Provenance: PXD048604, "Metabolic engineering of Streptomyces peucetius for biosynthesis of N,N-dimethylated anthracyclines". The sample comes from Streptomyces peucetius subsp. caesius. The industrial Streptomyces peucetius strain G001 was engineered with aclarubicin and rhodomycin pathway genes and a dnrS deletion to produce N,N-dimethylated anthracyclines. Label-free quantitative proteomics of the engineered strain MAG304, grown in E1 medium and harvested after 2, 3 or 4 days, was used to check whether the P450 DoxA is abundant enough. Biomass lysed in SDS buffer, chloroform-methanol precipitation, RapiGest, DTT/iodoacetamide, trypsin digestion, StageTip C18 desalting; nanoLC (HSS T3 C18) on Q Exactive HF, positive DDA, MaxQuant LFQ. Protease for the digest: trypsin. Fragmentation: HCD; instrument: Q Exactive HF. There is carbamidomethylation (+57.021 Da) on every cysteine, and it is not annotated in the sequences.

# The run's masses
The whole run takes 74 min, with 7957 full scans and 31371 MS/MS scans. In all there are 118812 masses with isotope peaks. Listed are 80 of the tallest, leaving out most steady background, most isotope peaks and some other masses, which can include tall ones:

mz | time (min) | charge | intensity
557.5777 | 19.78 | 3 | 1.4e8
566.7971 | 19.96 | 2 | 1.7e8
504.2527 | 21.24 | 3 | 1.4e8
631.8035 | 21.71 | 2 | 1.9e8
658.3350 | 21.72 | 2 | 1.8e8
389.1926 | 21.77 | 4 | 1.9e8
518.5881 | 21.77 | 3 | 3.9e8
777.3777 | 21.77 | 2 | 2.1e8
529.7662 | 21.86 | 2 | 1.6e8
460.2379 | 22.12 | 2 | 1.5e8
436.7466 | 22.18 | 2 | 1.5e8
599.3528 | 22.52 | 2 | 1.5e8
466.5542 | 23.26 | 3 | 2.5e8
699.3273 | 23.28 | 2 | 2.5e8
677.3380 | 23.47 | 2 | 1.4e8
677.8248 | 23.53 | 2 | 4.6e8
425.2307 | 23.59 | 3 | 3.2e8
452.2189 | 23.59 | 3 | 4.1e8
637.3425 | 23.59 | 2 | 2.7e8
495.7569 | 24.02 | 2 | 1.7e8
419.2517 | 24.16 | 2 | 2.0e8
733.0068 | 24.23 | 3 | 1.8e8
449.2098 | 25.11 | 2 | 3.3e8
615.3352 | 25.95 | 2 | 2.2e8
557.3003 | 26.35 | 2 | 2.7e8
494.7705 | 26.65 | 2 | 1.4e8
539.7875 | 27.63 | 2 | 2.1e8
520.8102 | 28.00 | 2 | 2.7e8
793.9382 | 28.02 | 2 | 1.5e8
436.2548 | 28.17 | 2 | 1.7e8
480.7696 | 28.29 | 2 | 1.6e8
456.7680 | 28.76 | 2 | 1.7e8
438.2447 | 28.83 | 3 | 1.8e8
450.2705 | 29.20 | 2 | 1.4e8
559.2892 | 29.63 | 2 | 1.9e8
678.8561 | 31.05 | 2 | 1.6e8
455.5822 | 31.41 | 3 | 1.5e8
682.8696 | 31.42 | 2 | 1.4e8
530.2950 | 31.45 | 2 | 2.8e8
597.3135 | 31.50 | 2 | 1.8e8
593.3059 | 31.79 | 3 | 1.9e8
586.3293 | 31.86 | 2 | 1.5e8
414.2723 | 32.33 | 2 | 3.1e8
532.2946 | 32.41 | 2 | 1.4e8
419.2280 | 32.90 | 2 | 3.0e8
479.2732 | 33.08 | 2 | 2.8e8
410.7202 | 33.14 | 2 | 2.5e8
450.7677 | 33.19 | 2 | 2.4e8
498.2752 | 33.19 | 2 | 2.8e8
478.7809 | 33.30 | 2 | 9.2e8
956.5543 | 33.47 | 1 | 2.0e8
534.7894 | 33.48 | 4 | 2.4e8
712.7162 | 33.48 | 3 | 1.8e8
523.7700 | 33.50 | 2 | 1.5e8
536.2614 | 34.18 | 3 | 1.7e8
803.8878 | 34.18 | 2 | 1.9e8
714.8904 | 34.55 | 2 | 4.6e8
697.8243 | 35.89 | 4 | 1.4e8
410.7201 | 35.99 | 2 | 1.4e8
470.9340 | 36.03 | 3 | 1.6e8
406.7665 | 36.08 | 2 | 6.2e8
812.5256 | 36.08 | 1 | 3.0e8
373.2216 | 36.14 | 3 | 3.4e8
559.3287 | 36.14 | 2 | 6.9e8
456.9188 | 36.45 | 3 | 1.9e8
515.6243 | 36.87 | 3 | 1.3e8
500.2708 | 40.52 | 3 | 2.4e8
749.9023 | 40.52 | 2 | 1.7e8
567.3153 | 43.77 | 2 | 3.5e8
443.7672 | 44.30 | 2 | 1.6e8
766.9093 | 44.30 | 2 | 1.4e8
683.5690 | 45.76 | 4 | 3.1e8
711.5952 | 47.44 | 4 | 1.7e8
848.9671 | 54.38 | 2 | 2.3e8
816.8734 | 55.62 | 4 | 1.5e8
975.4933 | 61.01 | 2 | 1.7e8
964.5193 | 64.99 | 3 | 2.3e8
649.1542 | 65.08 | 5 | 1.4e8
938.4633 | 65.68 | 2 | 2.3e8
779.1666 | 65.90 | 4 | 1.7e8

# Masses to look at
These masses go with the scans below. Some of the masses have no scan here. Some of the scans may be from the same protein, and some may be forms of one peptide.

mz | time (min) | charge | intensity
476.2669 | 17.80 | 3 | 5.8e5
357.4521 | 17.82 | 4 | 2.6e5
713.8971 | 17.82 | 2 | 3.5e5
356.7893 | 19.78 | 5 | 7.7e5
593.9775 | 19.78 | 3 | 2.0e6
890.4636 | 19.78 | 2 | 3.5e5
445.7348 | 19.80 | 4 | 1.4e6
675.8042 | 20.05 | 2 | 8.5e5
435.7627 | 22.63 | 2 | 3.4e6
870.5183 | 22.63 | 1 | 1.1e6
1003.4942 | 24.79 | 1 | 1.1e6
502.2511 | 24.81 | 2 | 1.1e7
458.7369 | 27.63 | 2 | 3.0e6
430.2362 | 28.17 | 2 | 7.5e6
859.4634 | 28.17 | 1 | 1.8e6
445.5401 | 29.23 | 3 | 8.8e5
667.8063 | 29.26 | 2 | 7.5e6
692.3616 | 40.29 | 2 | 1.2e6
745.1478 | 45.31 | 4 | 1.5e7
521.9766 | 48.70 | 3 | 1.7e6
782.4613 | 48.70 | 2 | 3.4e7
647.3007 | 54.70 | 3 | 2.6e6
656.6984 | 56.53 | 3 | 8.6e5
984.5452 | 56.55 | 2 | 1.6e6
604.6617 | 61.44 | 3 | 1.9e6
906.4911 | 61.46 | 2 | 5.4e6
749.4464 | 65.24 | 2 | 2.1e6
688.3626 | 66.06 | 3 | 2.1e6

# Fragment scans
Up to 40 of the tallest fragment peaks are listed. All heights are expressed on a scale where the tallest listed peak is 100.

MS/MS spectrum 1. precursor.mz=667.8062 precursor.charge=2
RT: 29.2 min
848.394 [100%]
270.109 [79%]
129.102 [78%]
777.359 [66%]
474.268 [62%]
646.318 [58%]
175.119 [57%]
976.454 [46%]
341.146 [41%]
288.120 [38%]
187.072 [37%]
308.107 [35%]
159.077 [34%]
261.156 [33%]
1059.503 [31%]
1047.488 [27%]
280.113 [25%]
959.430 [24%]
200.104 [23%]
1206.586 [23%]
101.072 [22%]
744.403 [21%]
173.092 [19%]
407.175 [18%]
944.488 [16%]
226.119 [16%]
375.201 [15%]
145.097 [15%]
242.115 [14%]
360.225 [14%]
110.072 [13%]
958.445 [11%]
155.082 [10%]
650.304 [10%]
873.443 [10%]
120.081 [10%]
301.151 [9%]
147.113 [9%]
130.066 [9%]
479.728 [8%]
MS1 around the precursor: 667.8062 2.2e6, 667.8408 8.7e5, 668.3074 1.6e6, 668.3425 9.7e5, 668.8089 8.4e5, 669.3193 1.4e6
Fragment matches: 101.07: imm(Q) | 145.10: int AT-CO | 155.08: int AT-H2O | 159.08: a2 | 173.09: int AT | 175.12: y1 | 187.07: b2 | 200.10: int AQ | 270.11: b3-H2O | 288.12: b3 | 301.15: int TAQ | 341.15: b4-H2O | 375.20: y3 | 474.27: y4 | 479.73: y9-H2O^2 | 646.32: y6 | 777.36: y7 | 848.39: y8 | 958.45: y9-H2O | 959.43: y9-NH3 | 976.45: y9 | 1047.49: y10
Top candidate: DATAQAMGDVAER (99%)

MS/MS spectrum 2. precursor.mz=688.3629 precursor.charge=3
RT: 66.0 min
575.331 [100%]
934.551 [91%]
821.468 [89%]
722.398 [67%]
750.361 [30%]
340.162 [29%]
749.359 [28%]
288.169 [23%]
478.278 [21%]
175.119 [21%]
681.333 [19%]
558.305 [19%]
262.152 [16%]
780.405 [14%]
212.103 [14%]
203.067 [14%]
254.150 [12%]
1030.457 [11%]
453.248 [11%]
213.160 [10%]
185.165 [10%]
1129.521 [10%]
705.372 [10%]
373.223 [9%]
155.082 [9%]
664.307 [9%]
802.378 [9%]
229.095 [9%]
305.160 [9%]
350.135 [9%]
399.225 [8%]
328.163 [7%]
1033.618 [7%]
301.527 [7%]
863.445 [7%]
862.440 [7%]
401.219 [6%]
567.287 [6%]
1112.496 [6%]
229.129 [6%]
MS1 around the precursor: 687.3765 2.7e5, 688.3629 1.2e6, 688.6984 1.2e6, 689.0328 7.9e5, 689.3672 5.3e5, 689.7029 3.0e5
Fragment matches: 155.08: int PG | 175.12: y1 | 185.17: int VL-CO | 203.07: b2 | 212.10: int PN | 213.16: int VL | 229.10: int NN | 254.15: int PGV | 288.17: y5^2 | 305.16: y2-NH3 | 328.16: int NNV | 340.16: int PNQ | 350.14: b3 | 401.22: int VFPG | 453.25: int PNQI | 478.28: y4 | 558.31: y5-NH3 | 567.29: int PNQIN | 575.33: y5 | 681.33: int PNQINN | 705.37: y6-NH3 | 722.40: y6 | 802.38: b7 | 821.47: y7 | 934.55: y8 | 1030.46: b9 | 1033.62: y9 | 1112.50: b10-NH3 | 1129.52: b10
Top candidate: SDFPNQINNVLVFPGVFR (99%)

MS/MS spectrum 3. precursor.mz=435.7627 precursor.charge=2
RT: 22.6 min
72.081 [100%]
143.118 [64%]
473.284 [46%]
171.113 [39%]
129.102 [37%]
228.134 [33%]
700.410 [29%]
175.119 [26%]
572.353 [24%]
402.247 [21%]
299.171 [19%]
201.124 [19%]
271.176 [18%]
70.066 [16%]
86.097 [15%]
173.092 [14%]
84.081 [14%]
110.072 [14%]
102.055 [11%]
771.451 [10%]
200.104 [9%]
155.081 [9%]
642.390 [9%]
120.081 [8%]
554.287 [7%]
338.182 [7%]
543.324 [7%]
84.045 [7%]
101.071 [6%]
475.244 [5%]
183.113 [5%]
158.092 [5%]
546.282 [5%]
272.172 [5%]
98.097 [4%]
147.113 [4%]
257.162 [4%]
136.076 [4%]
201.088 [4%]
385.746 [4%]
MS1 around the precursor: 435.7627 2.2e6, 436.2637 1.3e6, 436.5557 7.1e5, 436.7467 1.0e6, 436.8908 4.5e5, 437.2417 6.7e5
Fragment matches: 72.08: imm(V) | 143.12: a2 | 158.09: y1-NH3 | 171.11: b2 | 175.12: y1 | 200.10: int AGA | 228.13: b3 | 257.16: y2-NH3 | 271.18: a4 | 299.17: b4 | 402.25: y4 | 473.28: y5 | 572.35: y6 | 700.41: y8 | 771.45: y9
Top candidate: VAGAVAGAVR (99%)

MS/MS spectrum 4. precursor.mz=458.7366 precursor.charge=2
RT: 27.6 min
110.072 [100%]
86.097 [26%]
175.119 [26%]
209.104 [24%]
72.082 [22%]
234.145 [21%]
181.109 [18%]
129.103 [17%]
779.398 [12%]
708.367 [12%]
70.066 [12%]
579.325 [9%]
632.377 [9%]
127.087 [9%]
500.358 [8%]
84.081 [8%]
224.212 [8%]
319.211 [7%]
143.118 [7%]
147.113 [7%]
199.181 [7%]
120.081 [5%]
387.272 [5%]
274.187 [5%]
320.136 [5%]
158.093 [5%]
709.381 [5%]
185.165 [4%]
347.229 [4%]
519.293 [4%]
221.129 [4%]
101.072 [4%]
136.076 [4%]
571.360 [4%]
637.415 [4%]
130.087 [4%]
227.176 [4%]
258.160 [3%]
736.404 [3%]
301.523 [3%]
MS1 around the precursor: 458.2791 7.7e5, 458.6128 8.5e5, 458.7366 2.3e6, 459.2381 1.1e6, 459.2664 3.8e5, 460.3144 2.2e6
Fragment matches: 86.10: imm(L/I) | 110.07: imm(H) | 120.08: imm(F) | 158.09: y1-NH3 | 175.12: y1 | 181.11: a2 | 209.10: b2 | 320.14: b3-H2O | 579.33: y5 | 708.37: y6 | 779.40: y7
Top candidate: HAEGFSLR (80%); something unlisted (20%)

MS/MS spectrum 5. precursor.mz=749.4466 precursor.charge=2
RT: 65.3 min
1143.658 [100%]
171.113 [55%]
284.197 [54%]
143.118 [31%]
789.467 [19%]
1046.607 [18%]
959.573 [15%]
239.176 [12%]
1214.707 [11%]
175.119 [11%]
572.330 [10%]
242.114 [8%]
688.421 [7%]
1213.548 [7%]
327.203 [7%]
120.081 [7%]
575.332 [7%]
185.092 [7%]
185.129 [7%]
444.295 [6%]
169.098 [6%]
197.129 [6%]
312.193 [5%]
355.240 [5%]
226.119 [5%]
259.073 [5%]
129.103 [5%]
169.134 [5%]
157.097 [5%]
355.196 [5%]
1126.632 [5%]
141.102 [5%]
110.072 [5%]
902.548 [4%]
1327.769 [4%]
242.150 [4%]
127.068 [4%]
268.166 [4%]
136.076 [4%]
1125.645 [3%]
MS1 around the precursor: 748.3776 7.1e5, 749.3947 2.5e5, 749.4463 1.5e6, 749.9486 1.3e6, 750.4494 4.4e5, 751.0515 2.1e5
Fragment matches: 141.10: int AP-CO | 143.12: a2 | 157.10: int PS-CO | 169.10: int AP | 171.11: b2 | 175.12: y1 | 185.09: int PS | 185.13: int LA | 242.11: int PSG | 284.20: b3 | 355.20: int PSGL | 355.24: b4 | 444.30: y4 | 572.33: y11^2 | 575.33: y5 | 688.42: y6 | 789.47: y7 | 902.55: y8 | 959.57: y9 | 1046.61: y10 | 1125.65: y11-H2O | 1126.63: y11-NH3 | 1143.66: y11 | 1214.71: y12 | 1327.77: y13
Top candidate: AVLAPSGLTLMGLVR (99%)

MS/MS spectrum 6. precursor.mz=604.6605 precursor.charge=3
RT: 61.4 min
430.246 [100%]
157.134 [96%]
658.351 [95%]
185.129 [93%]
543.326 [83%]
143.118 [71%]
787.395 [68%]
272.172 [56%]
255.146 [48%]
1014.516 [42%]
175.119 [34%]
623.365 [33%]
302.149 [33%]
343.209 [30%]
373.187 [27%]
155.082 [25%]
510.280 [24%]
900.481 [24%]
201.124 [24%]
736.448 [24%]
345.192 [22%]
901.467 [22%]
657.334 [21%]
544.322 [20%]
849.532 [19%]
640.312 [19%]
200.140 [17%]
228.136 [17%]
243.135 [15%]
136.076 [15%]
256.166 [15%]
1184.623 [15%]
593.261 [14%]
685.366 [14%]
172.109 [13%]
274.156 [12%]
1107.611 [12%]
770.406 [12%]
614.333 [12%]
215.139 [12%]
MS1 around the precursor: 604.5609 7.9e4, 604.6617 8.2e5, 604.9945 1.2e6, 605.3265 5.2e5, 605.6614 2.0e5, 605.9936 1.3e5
Fragment matches: 155.08: int PG | 157.13: a2 | 172.11: y3^2 | 175.12: y1 | 185.13: b2 | 200.14: int IN-CO | 201.12: int IS | 215.14: int LE-CO | 228.14: int IN | 243.14: int LE | 255.15: y2-NH3 | 256.17: b3 | 272.17: y2 | 302.15: int PGF | 343.21: y3 | 373.19: int APGF | 430.25: y4 | 543.33: y5 | 658.35: y6 | 685.37: b8 | 787.40: y7 | 900.48: y8 | 1014.52: y9 | 1184.62: y11
Top candidate: AIAPGFAGINLEDISAPR (99%)

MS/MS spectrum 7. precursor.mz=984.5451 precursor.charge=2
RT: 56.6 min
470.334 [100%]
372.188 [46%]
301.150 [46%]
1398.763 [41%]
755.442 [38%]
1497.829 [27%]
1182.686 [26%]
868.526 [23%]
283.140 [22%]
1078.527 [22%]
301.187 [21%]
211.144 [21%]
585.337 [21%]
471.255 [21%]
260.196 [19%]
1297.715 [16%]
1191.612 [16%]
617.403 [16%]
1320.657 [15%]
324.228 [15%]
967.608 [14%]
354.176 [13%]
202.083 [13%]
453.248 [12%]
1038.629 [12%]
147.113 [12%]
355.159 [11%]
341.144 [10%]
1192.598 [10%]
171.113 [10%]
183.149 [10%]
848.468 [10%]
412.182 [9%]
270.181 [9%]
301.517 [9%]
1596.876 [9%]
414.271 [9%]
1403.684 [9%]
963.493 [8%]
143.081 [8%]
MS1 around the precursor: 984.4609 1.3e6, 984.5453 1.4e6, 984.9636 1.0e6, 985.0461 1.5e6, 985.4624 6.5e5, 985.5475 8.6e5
Fragment matches: 147.11: y1 | 171.11: int VA | 202.08: b2 | 270.18: int VAV | 283.14: b3-H2O | 301.15: b3 | 301.19: y3 | 354.18: b4-H2O | 355.16: b4-NH3 | 372.19: b4 | 414.27: y4 | 453.25: b5-H2O | 471.26: b5 | 585.34: y6 | 755.44: y8 | 868.53: y9 | 1038.63: y11 | 1182.69: y13 | 1297.72: y14 | 1398.76: y15 | 1497.83: y16
Top candidate: NSVAVVTDGSAVLGLGNIGPK (99%)
Looks chimeric with: AAEGTAM[Oxidation]ELDDCAFPLLK, 2+, precursor 984.46. Ions: 143.08: b2 | 260.20: y2 | 470.33: y4 | 617.40: y5 | 848.47: y7 | 963.49: y8 | 1078.53: y9 | 1191.61: y10 | 1320.66: y11

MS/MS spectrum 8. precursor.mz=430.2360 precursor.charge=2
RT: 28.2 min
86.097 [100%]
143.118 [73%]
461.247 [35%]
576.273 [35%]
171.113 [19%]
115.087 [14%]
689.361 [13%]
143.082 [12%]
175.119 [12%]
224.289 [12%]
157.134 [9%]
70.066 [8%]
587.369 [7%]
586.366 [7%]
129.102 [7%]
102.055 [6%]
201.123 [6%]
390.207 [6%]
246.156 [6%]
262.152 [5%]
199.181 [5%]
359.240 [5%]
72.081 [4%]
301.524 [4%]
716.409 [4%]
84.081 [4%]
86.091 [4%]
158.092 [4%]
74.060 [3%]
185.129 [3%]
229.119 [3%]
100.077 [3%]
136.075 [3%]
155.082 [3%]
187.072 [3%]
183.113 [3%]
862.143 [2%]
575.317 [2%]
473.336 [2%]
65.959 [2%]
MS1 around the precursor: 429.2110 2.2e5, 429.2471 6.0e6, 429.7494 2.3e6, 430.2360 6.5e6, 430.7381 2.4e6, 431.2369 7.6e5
Fragment matches: 86.10: imm(L/I) | 143.12: a2 | 158.09: y1-NH3 | 171.11: b2 | 175.12: y1 | 187.07: int DA | 201.12: int LD-CO | 229.12: int LD | 262.15: y2 | 390.21: y3 | 461.25: y4 | 576.27: y5 | 689.36: y6
Top candidate: GLLDAQSR (99%)

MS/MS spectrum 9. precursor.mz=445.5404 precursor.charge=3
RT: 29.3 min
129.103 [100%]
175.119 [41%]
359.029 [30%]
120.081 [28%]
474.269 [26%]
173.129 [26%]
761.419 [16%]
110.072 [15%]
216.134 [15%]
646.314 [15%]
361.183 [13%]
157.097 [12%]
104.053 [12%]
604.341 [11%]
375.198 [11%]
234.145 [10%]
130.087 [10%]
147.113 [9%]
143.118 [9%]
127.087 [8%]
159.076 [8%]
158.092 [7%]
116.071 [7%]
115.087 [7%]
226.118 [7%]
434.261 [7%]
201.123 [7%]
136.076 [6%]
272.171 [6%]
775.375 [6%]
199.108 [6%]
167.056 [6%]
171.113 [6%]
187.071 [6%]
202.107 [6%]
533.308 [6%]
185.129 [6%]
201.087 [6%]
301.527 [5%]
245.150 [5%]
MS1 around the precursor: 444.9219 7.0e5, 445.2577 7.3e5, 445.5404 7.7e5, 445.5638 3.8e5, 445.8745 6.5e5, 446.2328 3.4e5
The same neutral mass as scan 1, in a different charge state and at about the same time. The peaks in common include that scan's b2, y1, y3, y4 and y6.
Fragment matches: 104.05: imm(M) | 158.09: y1-NH3 | 159.08: a2 | 175.12: y1 | 187.07: b2 | 375.20: y3 | 474.27: y4 | 646.31: y6
Top candidate: DATAQAMGDVAER (90%)

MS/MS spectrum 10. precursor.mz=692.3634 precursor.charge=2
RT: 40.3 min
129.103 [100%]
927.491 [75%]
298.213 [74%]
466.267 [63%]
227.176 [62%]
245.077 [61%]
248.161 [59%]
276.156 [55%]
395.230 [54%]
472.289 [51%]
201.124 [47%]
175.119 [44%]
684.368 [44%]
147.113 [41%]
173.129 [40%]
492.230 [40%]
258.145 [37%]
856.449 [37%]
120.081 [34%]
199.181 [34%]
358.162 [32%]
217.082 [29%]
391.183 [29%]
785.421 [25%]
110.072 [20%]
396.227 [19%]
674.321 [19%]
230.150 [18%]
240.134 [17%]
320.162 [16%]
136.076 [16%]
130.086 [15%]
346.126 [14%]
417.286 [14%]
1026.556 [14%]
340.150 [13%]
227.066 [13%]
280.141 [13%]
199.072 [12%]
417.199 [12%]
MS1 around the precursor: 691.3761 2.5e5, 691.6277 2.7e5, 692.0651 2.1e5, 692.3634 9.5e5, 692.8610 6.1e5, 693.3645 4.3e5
Fragment matches: 175.12: y1 | 217.08: a2 | 227.07: b2-H2O | 245.08: b2 | 340.15: b3-H2O | 358.16: b3 | 472.29: y4 | 684.37: y6 | 785.42: y7 | 856.45: y8 | 927.49: y9 | 1026.56: y10
Top candidate: EDLVAATPDSPLR (99%)

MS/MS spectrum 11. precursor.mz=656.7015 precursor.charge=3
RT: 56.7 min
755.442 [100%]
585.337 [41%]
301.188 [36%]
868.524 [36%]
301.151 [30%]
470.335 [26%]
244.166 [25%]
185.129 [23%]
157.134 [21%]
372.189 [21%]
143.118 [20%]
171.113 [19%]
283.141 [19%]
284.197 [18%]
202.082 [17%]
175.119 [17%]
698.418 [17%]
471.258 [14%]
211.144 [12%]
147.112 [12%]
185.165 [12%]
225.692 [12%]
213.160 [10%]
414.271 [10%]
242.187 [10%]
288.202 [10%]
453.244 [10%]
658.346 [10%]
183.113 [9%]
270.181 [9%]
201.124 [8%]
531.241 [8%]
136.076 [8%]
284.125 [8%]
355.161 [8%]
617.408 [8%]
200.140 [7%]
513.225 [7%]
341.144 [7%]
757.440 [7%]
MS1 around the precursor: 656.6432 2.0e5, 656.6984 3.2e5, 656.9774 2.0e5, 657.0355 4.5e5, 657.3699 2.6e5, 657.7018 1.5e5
The same neutral mass as scan 7, in a different charge state and at about the same time. The peaks in common include scan 7's b4, b5, y1, y3, y4, y6, y8 and y9.
Fragment matches: 143.12: int VA-CO | 147.11: y1 | 171.11: int VA | 183.11: int VT-H2O | 185.17: int VL-CO | 201.12: int VT | 202.08: b2 | 213.16: int VL | 244.17: y2 | 270.18: int VAV | 283.14: b3-H2O | 284.13: b3-NH3 | 284.20: int AVL | 301.15: b3 | 301.19: y3 | 355.16: b4-NH3 | 372.19: b4 | 414.27: y4 | 453.24: b5-H2O | 471.26: b5 | 585.34: y6 | 698.42: y7 | 755.44: y8 | 868.52: y9
Top candidate: NSVAVVTDGSAVLGLGNIGPK (99%)

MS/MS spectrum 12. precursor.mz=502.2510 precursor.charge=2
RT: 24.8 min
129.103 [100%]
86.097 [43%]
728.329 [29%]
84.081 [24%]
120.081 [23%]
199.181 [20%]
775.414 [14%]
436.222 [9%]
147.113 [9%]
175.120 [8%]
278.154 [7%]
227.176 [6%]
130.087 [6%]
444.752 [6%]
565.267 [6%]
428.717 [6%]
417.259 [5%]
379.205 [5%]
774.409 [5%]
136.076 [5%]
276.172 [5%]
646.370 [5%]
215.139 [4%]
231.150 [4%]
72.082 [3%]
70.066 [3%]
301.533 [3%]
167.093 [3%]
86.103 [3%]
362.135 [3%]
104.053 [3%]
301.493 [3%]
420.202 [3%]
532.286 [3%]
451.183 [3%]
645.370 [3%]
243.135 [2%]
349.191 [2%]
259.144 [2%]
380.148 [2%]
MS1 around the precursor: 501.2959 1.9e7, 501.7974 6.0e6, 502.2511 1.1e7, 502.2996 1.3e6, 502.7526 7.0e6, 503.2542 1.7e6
Fragment matches: 84.08: imm(K-NH3) | 104.05: imm(M) | 120.08: imm(F) | 129.10: y1-H2O | 130.09: y1-NH3 | 136.08: imm(Y) | 147.11: y1 | 259.14: b2-NH3 | 276.17: b2 | 278.15: y2 | 349.19: y3 | 362.14: int YES-H2O | 380.15: int YES | 420.20: y7-NH3^2 | 428.72: y7^2 | 436.22: y4 | 451.18: int YESA | 565.27: y5 | 728.33: y6
Top candidate: FKYESAMK (99%)

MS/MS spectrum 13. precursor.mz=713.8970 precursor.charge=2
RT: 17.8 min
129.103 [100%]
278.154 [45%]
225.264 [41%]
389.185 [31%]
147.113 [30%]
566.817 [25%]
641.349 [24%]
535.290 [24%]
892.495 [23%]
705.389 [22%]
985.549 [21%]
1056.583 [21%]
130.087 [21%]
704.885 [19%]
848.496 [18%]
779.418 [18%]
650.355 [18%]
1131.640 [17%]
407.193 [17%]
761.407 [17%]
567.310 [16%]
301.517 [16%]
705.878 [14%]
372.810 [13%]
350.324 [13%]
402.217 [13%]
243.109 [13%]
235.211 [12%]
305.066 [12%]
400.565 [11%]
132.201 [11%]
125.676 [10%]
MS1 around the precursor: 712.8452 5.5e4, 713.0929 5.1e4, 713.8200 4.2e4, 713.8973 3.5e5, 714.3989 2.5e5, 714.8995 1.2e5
Fragment matches: 129.10: y1-H2O | 130.09: y1-NH3 | 147.11: y1 | 243.11: int NQ | 278.15: y2 | 389.19: y3-H2O | 407.19: y3 | 535.29: y4 | 566.82: b10-NH3^2 | 704.89: precursor-H2O^2 | 705.39: precursor-NH3^2 | 761.41: b7-H2O | 779.42: b7 | 848.50: y7 | 892.50: b8 | 985.55: y8 | 1056.58: y9 | 1131.64: b10-H2O
Top candidate: KNQAHTVIKEMK (99%)

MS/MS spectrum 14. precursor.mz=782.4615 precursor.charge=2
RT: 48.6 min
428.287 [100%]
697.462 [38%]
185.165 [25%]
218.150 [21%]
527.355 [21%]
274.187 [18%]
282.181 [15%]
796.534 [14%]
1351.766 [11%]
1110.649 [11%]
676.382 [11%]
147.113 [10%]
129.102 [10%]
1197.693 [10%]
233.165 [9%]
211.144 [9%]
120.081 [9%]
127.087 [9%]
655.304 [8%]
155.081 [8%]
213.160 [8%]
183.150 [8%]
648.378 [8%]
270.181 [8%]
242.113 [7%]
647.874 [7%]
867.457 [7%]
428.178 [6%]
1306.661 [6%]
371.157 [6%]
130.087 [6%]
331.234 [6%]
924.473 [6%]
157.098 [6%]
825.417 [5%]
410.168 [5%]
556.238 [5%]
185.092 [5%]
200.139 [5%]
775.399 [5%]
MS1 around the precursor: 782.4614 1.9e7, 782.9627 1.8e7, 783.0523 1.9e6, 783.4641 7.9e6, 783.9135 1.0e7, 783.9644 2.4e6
Fragment matches: 127.09: int GP-CO | 129.10: y1-H2O | 130.09: y1-NH3 | 147.11: y1 | 155.08: int GP | 157.10: int VG | 183.15: int PL-CO | 185.09: int PS | 185.17: a2 | 200.14: y2-H2O | 211.14: int PL | 213.16: b2 | 218.15: y2 | 242.11: int GPS | 270.18: b3 | 282.18: int PLA | 331.23: y3 | 371.16: int PSGE | 428.29: y4 | 527.36: y5 | 647.87: y13^2 | 648.38: y13^2 13C | 676.38: y14^2 | 697.46: y7 | 796.53: y8 | 867.46: b9 | 924.47: b10 | 1110.65: y11 | 1197.69: y12 | 1351.77: y14
Top candidate: LVGPSGEQVGIVPLAK (99%)

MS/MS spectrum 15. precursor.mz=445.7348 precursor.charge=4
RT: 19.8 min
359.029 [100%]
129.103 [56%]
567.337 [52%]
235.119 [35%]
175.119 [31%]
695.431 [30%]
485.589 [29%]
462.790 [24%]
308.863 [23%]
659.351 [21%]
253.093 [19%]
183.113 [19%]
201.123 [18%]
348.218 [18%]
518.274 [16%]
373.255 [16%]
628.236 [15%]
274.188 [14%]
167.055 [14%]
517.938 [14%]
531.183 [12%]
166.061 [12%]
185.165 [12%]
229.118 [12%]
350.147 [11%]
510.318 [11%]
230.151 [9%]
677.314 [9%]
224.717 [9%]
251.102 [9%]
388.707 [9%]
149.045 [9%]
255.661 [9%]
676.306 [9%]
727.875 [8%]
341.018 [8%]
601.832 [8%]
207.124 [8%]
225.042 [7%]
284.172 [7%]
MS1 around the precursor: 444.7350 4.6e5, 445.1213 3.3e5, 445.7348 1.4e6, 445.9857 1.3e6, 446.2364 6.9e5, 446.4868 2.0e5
Fragment matches: 175.12: y1 | 201.12: a2 | 207.12: int PH-CO | 229.12: b2 | 230.15: int TK | 235.12: int PH | 253.09: int HD | 255.66: y4^2 | 274.19: y2 | 284.17: y5^2 | 308.86: y8^3 | 348.22: y6^2 | 350.15: int DPH | 373.26: y3 | 388.71: y13^4 | 462.79: y8^2 | 485.59: y12^3 | 510.32: y4 | 517.94: y13^3 | 518.27: y13^3 13C | 531.18: int HDYD | 567.34: y5 | 601.83: y10^2 | 628.24: int PHDYD | 659.35: y11^2 | 695.43: y6 | 727.88: y12^2
Top candidate: IDPHDYDTKKGHVVR (99%)

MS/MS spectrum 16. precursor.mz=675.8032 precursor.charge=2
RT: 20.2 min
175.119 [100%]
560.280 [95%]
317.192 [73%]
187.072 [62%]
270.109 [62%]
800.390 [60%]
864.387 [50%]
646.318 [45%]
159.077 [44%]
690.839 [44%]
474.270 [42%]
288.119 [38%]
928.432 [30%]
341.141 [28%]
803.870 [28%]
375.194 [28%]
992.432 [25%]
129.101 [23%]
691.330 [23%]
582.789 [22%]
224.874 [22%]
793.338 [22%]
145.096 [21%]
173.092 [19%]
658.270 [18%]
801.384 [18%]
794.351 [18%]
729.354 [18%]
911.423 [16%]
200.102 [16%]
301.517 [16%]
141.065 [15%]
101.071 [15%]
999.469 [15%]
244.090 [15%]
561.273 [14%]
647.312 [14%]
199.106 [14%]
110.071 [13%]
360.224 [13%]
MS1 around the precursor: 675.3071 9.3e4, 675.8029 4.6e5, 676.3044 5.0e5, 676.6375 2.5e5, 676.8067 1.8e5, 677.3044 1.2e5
Compared with scan 9, this peptide measures about 15.99 Da heavier. Recurring here: that scan's b2, y1, y3, y4 and y6.
Fragment matches: 101.07: imm(Q) | 145.10: int AT-CO | 159.08: a2 | 173.09: int AT | 175.12: y1 | 187.07: b2 | 200.10: int AQ | 270.11: b3-H2O | 288.12: b3 | 341.14: b4-H2O | 375.19: y3 | 474.27: y4 | 646.32: y6 | 729.35: y7-CH4SO | 793.34: y7 | 800.39: y8-CH4SO | 864.39: y8 | 992.43: y9
Top candidate: DATAQAM[Oxidation]GDVAER (99%)

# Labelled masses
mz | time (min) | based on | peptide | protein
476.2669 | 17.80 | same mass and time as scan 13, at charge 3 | KNQAHTVIKEMK | infC
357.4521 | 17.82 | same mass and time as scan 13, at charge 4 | KNQAHTVIKEMK | infC
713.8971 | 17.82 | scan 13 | KNQAHTVIKEMK | infC
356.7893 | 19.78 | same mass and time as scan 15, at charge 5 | IDPHDYDTKKGHVVR | infC
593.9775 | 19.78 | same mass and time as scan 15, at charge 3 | IDPHDYDTKKGHVVR | infC
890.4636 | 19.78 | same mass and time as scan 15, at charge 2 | IDPHDYDTKKGHVVR | infC
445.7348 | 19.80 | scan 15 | IDPHDYDTKKGHVVR | infC
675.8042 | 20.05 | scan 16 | DATAQAM[Oxidation]GDVAER | -
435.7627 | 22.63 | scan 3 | VAGAVAGAVR | NAD-dependent malic enzyme (A0ABY6I8T8)
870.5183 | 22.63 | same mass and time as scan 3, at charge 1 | VAGAVAGAVR | NAD-dependent malic enzyme (A0ABY6I8T8)
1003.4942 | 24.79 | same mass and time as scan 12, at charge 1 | FKYESAMK | infC
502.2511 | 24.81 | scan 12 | FKYESAMK | infC
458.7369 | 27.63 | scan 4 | HAEGFSLR (uncertain) | DinB family protein (A0ABY6I4M1), if the peptide is right
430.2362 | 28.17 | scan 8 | GLLDAQSR | NAD-dependent malic enzyme (A0ABY6I8T8)
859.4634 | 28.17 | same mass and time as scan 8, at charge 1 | GLLDAQSR | NAD-dependent malic enzyme (A0ABY6I8T8)
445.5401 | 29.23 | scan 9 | DATAQAMGDVAER | -
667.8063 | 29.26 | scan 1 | DATAQAMGDVAER | -
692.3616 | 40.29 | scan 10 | EDLVAATPDSPLR | NAD-dependent malic enzyme (A0ABY6I8T8)
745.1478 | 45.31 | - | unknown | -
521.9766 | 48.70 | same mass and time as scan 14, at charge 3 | LVGPSGEQVGIVPLAK | infC
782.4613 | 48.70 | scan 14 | LVGPSGEQVGIVPLAK | infC
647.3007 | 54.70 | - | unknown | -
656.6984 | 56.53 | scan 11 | NSVAVVTDGSAVLGLGNIGPK | NAD-dependent malic enzyme (A0ABY6I8T8)
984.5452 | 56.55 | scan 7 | NSVAVVTDGSAVLGLGNIGPK | NAD-dependent malic enzyme (A0ABY6I8T8)
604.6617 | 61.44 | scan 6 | AIAPGFAGINLEDISAPR | NAD-dependent malic enzyme (A0ABY6I8T8)
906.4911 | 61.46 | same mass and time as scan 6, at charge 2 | AIAPGFAGINLEDISAPR | NAD-dependent malic enzyme (A0ABY6I8T8)
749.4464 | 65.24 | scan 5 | AVLAPSGLTLMGLVR | DinB family protein (A0ABY6I4M1)
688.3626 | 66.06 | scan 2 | SDFPNQINNVLVFPGVFR | NAD-dependent malic enzyme (A0ABY6I8T8)

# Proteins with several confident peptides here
- Scans 2, 3, 6, 7, 8, 10 and 11: 6 peptides of NAD-dependent malic enzyme (OGH68_13455, A0ABY6I8T8). These scans cover residues 140-160, 200-217, 303-315, 390-415 and 452-461 of its 477 residues.
- Scans 12, 13, 14 and 15: 4 peptides of Translation initiation factor IF-3 (infC, A0ABY6I2H1). These scans cover residues 41-56, 88-95, 101-112 and 117-131 of its 232 residues.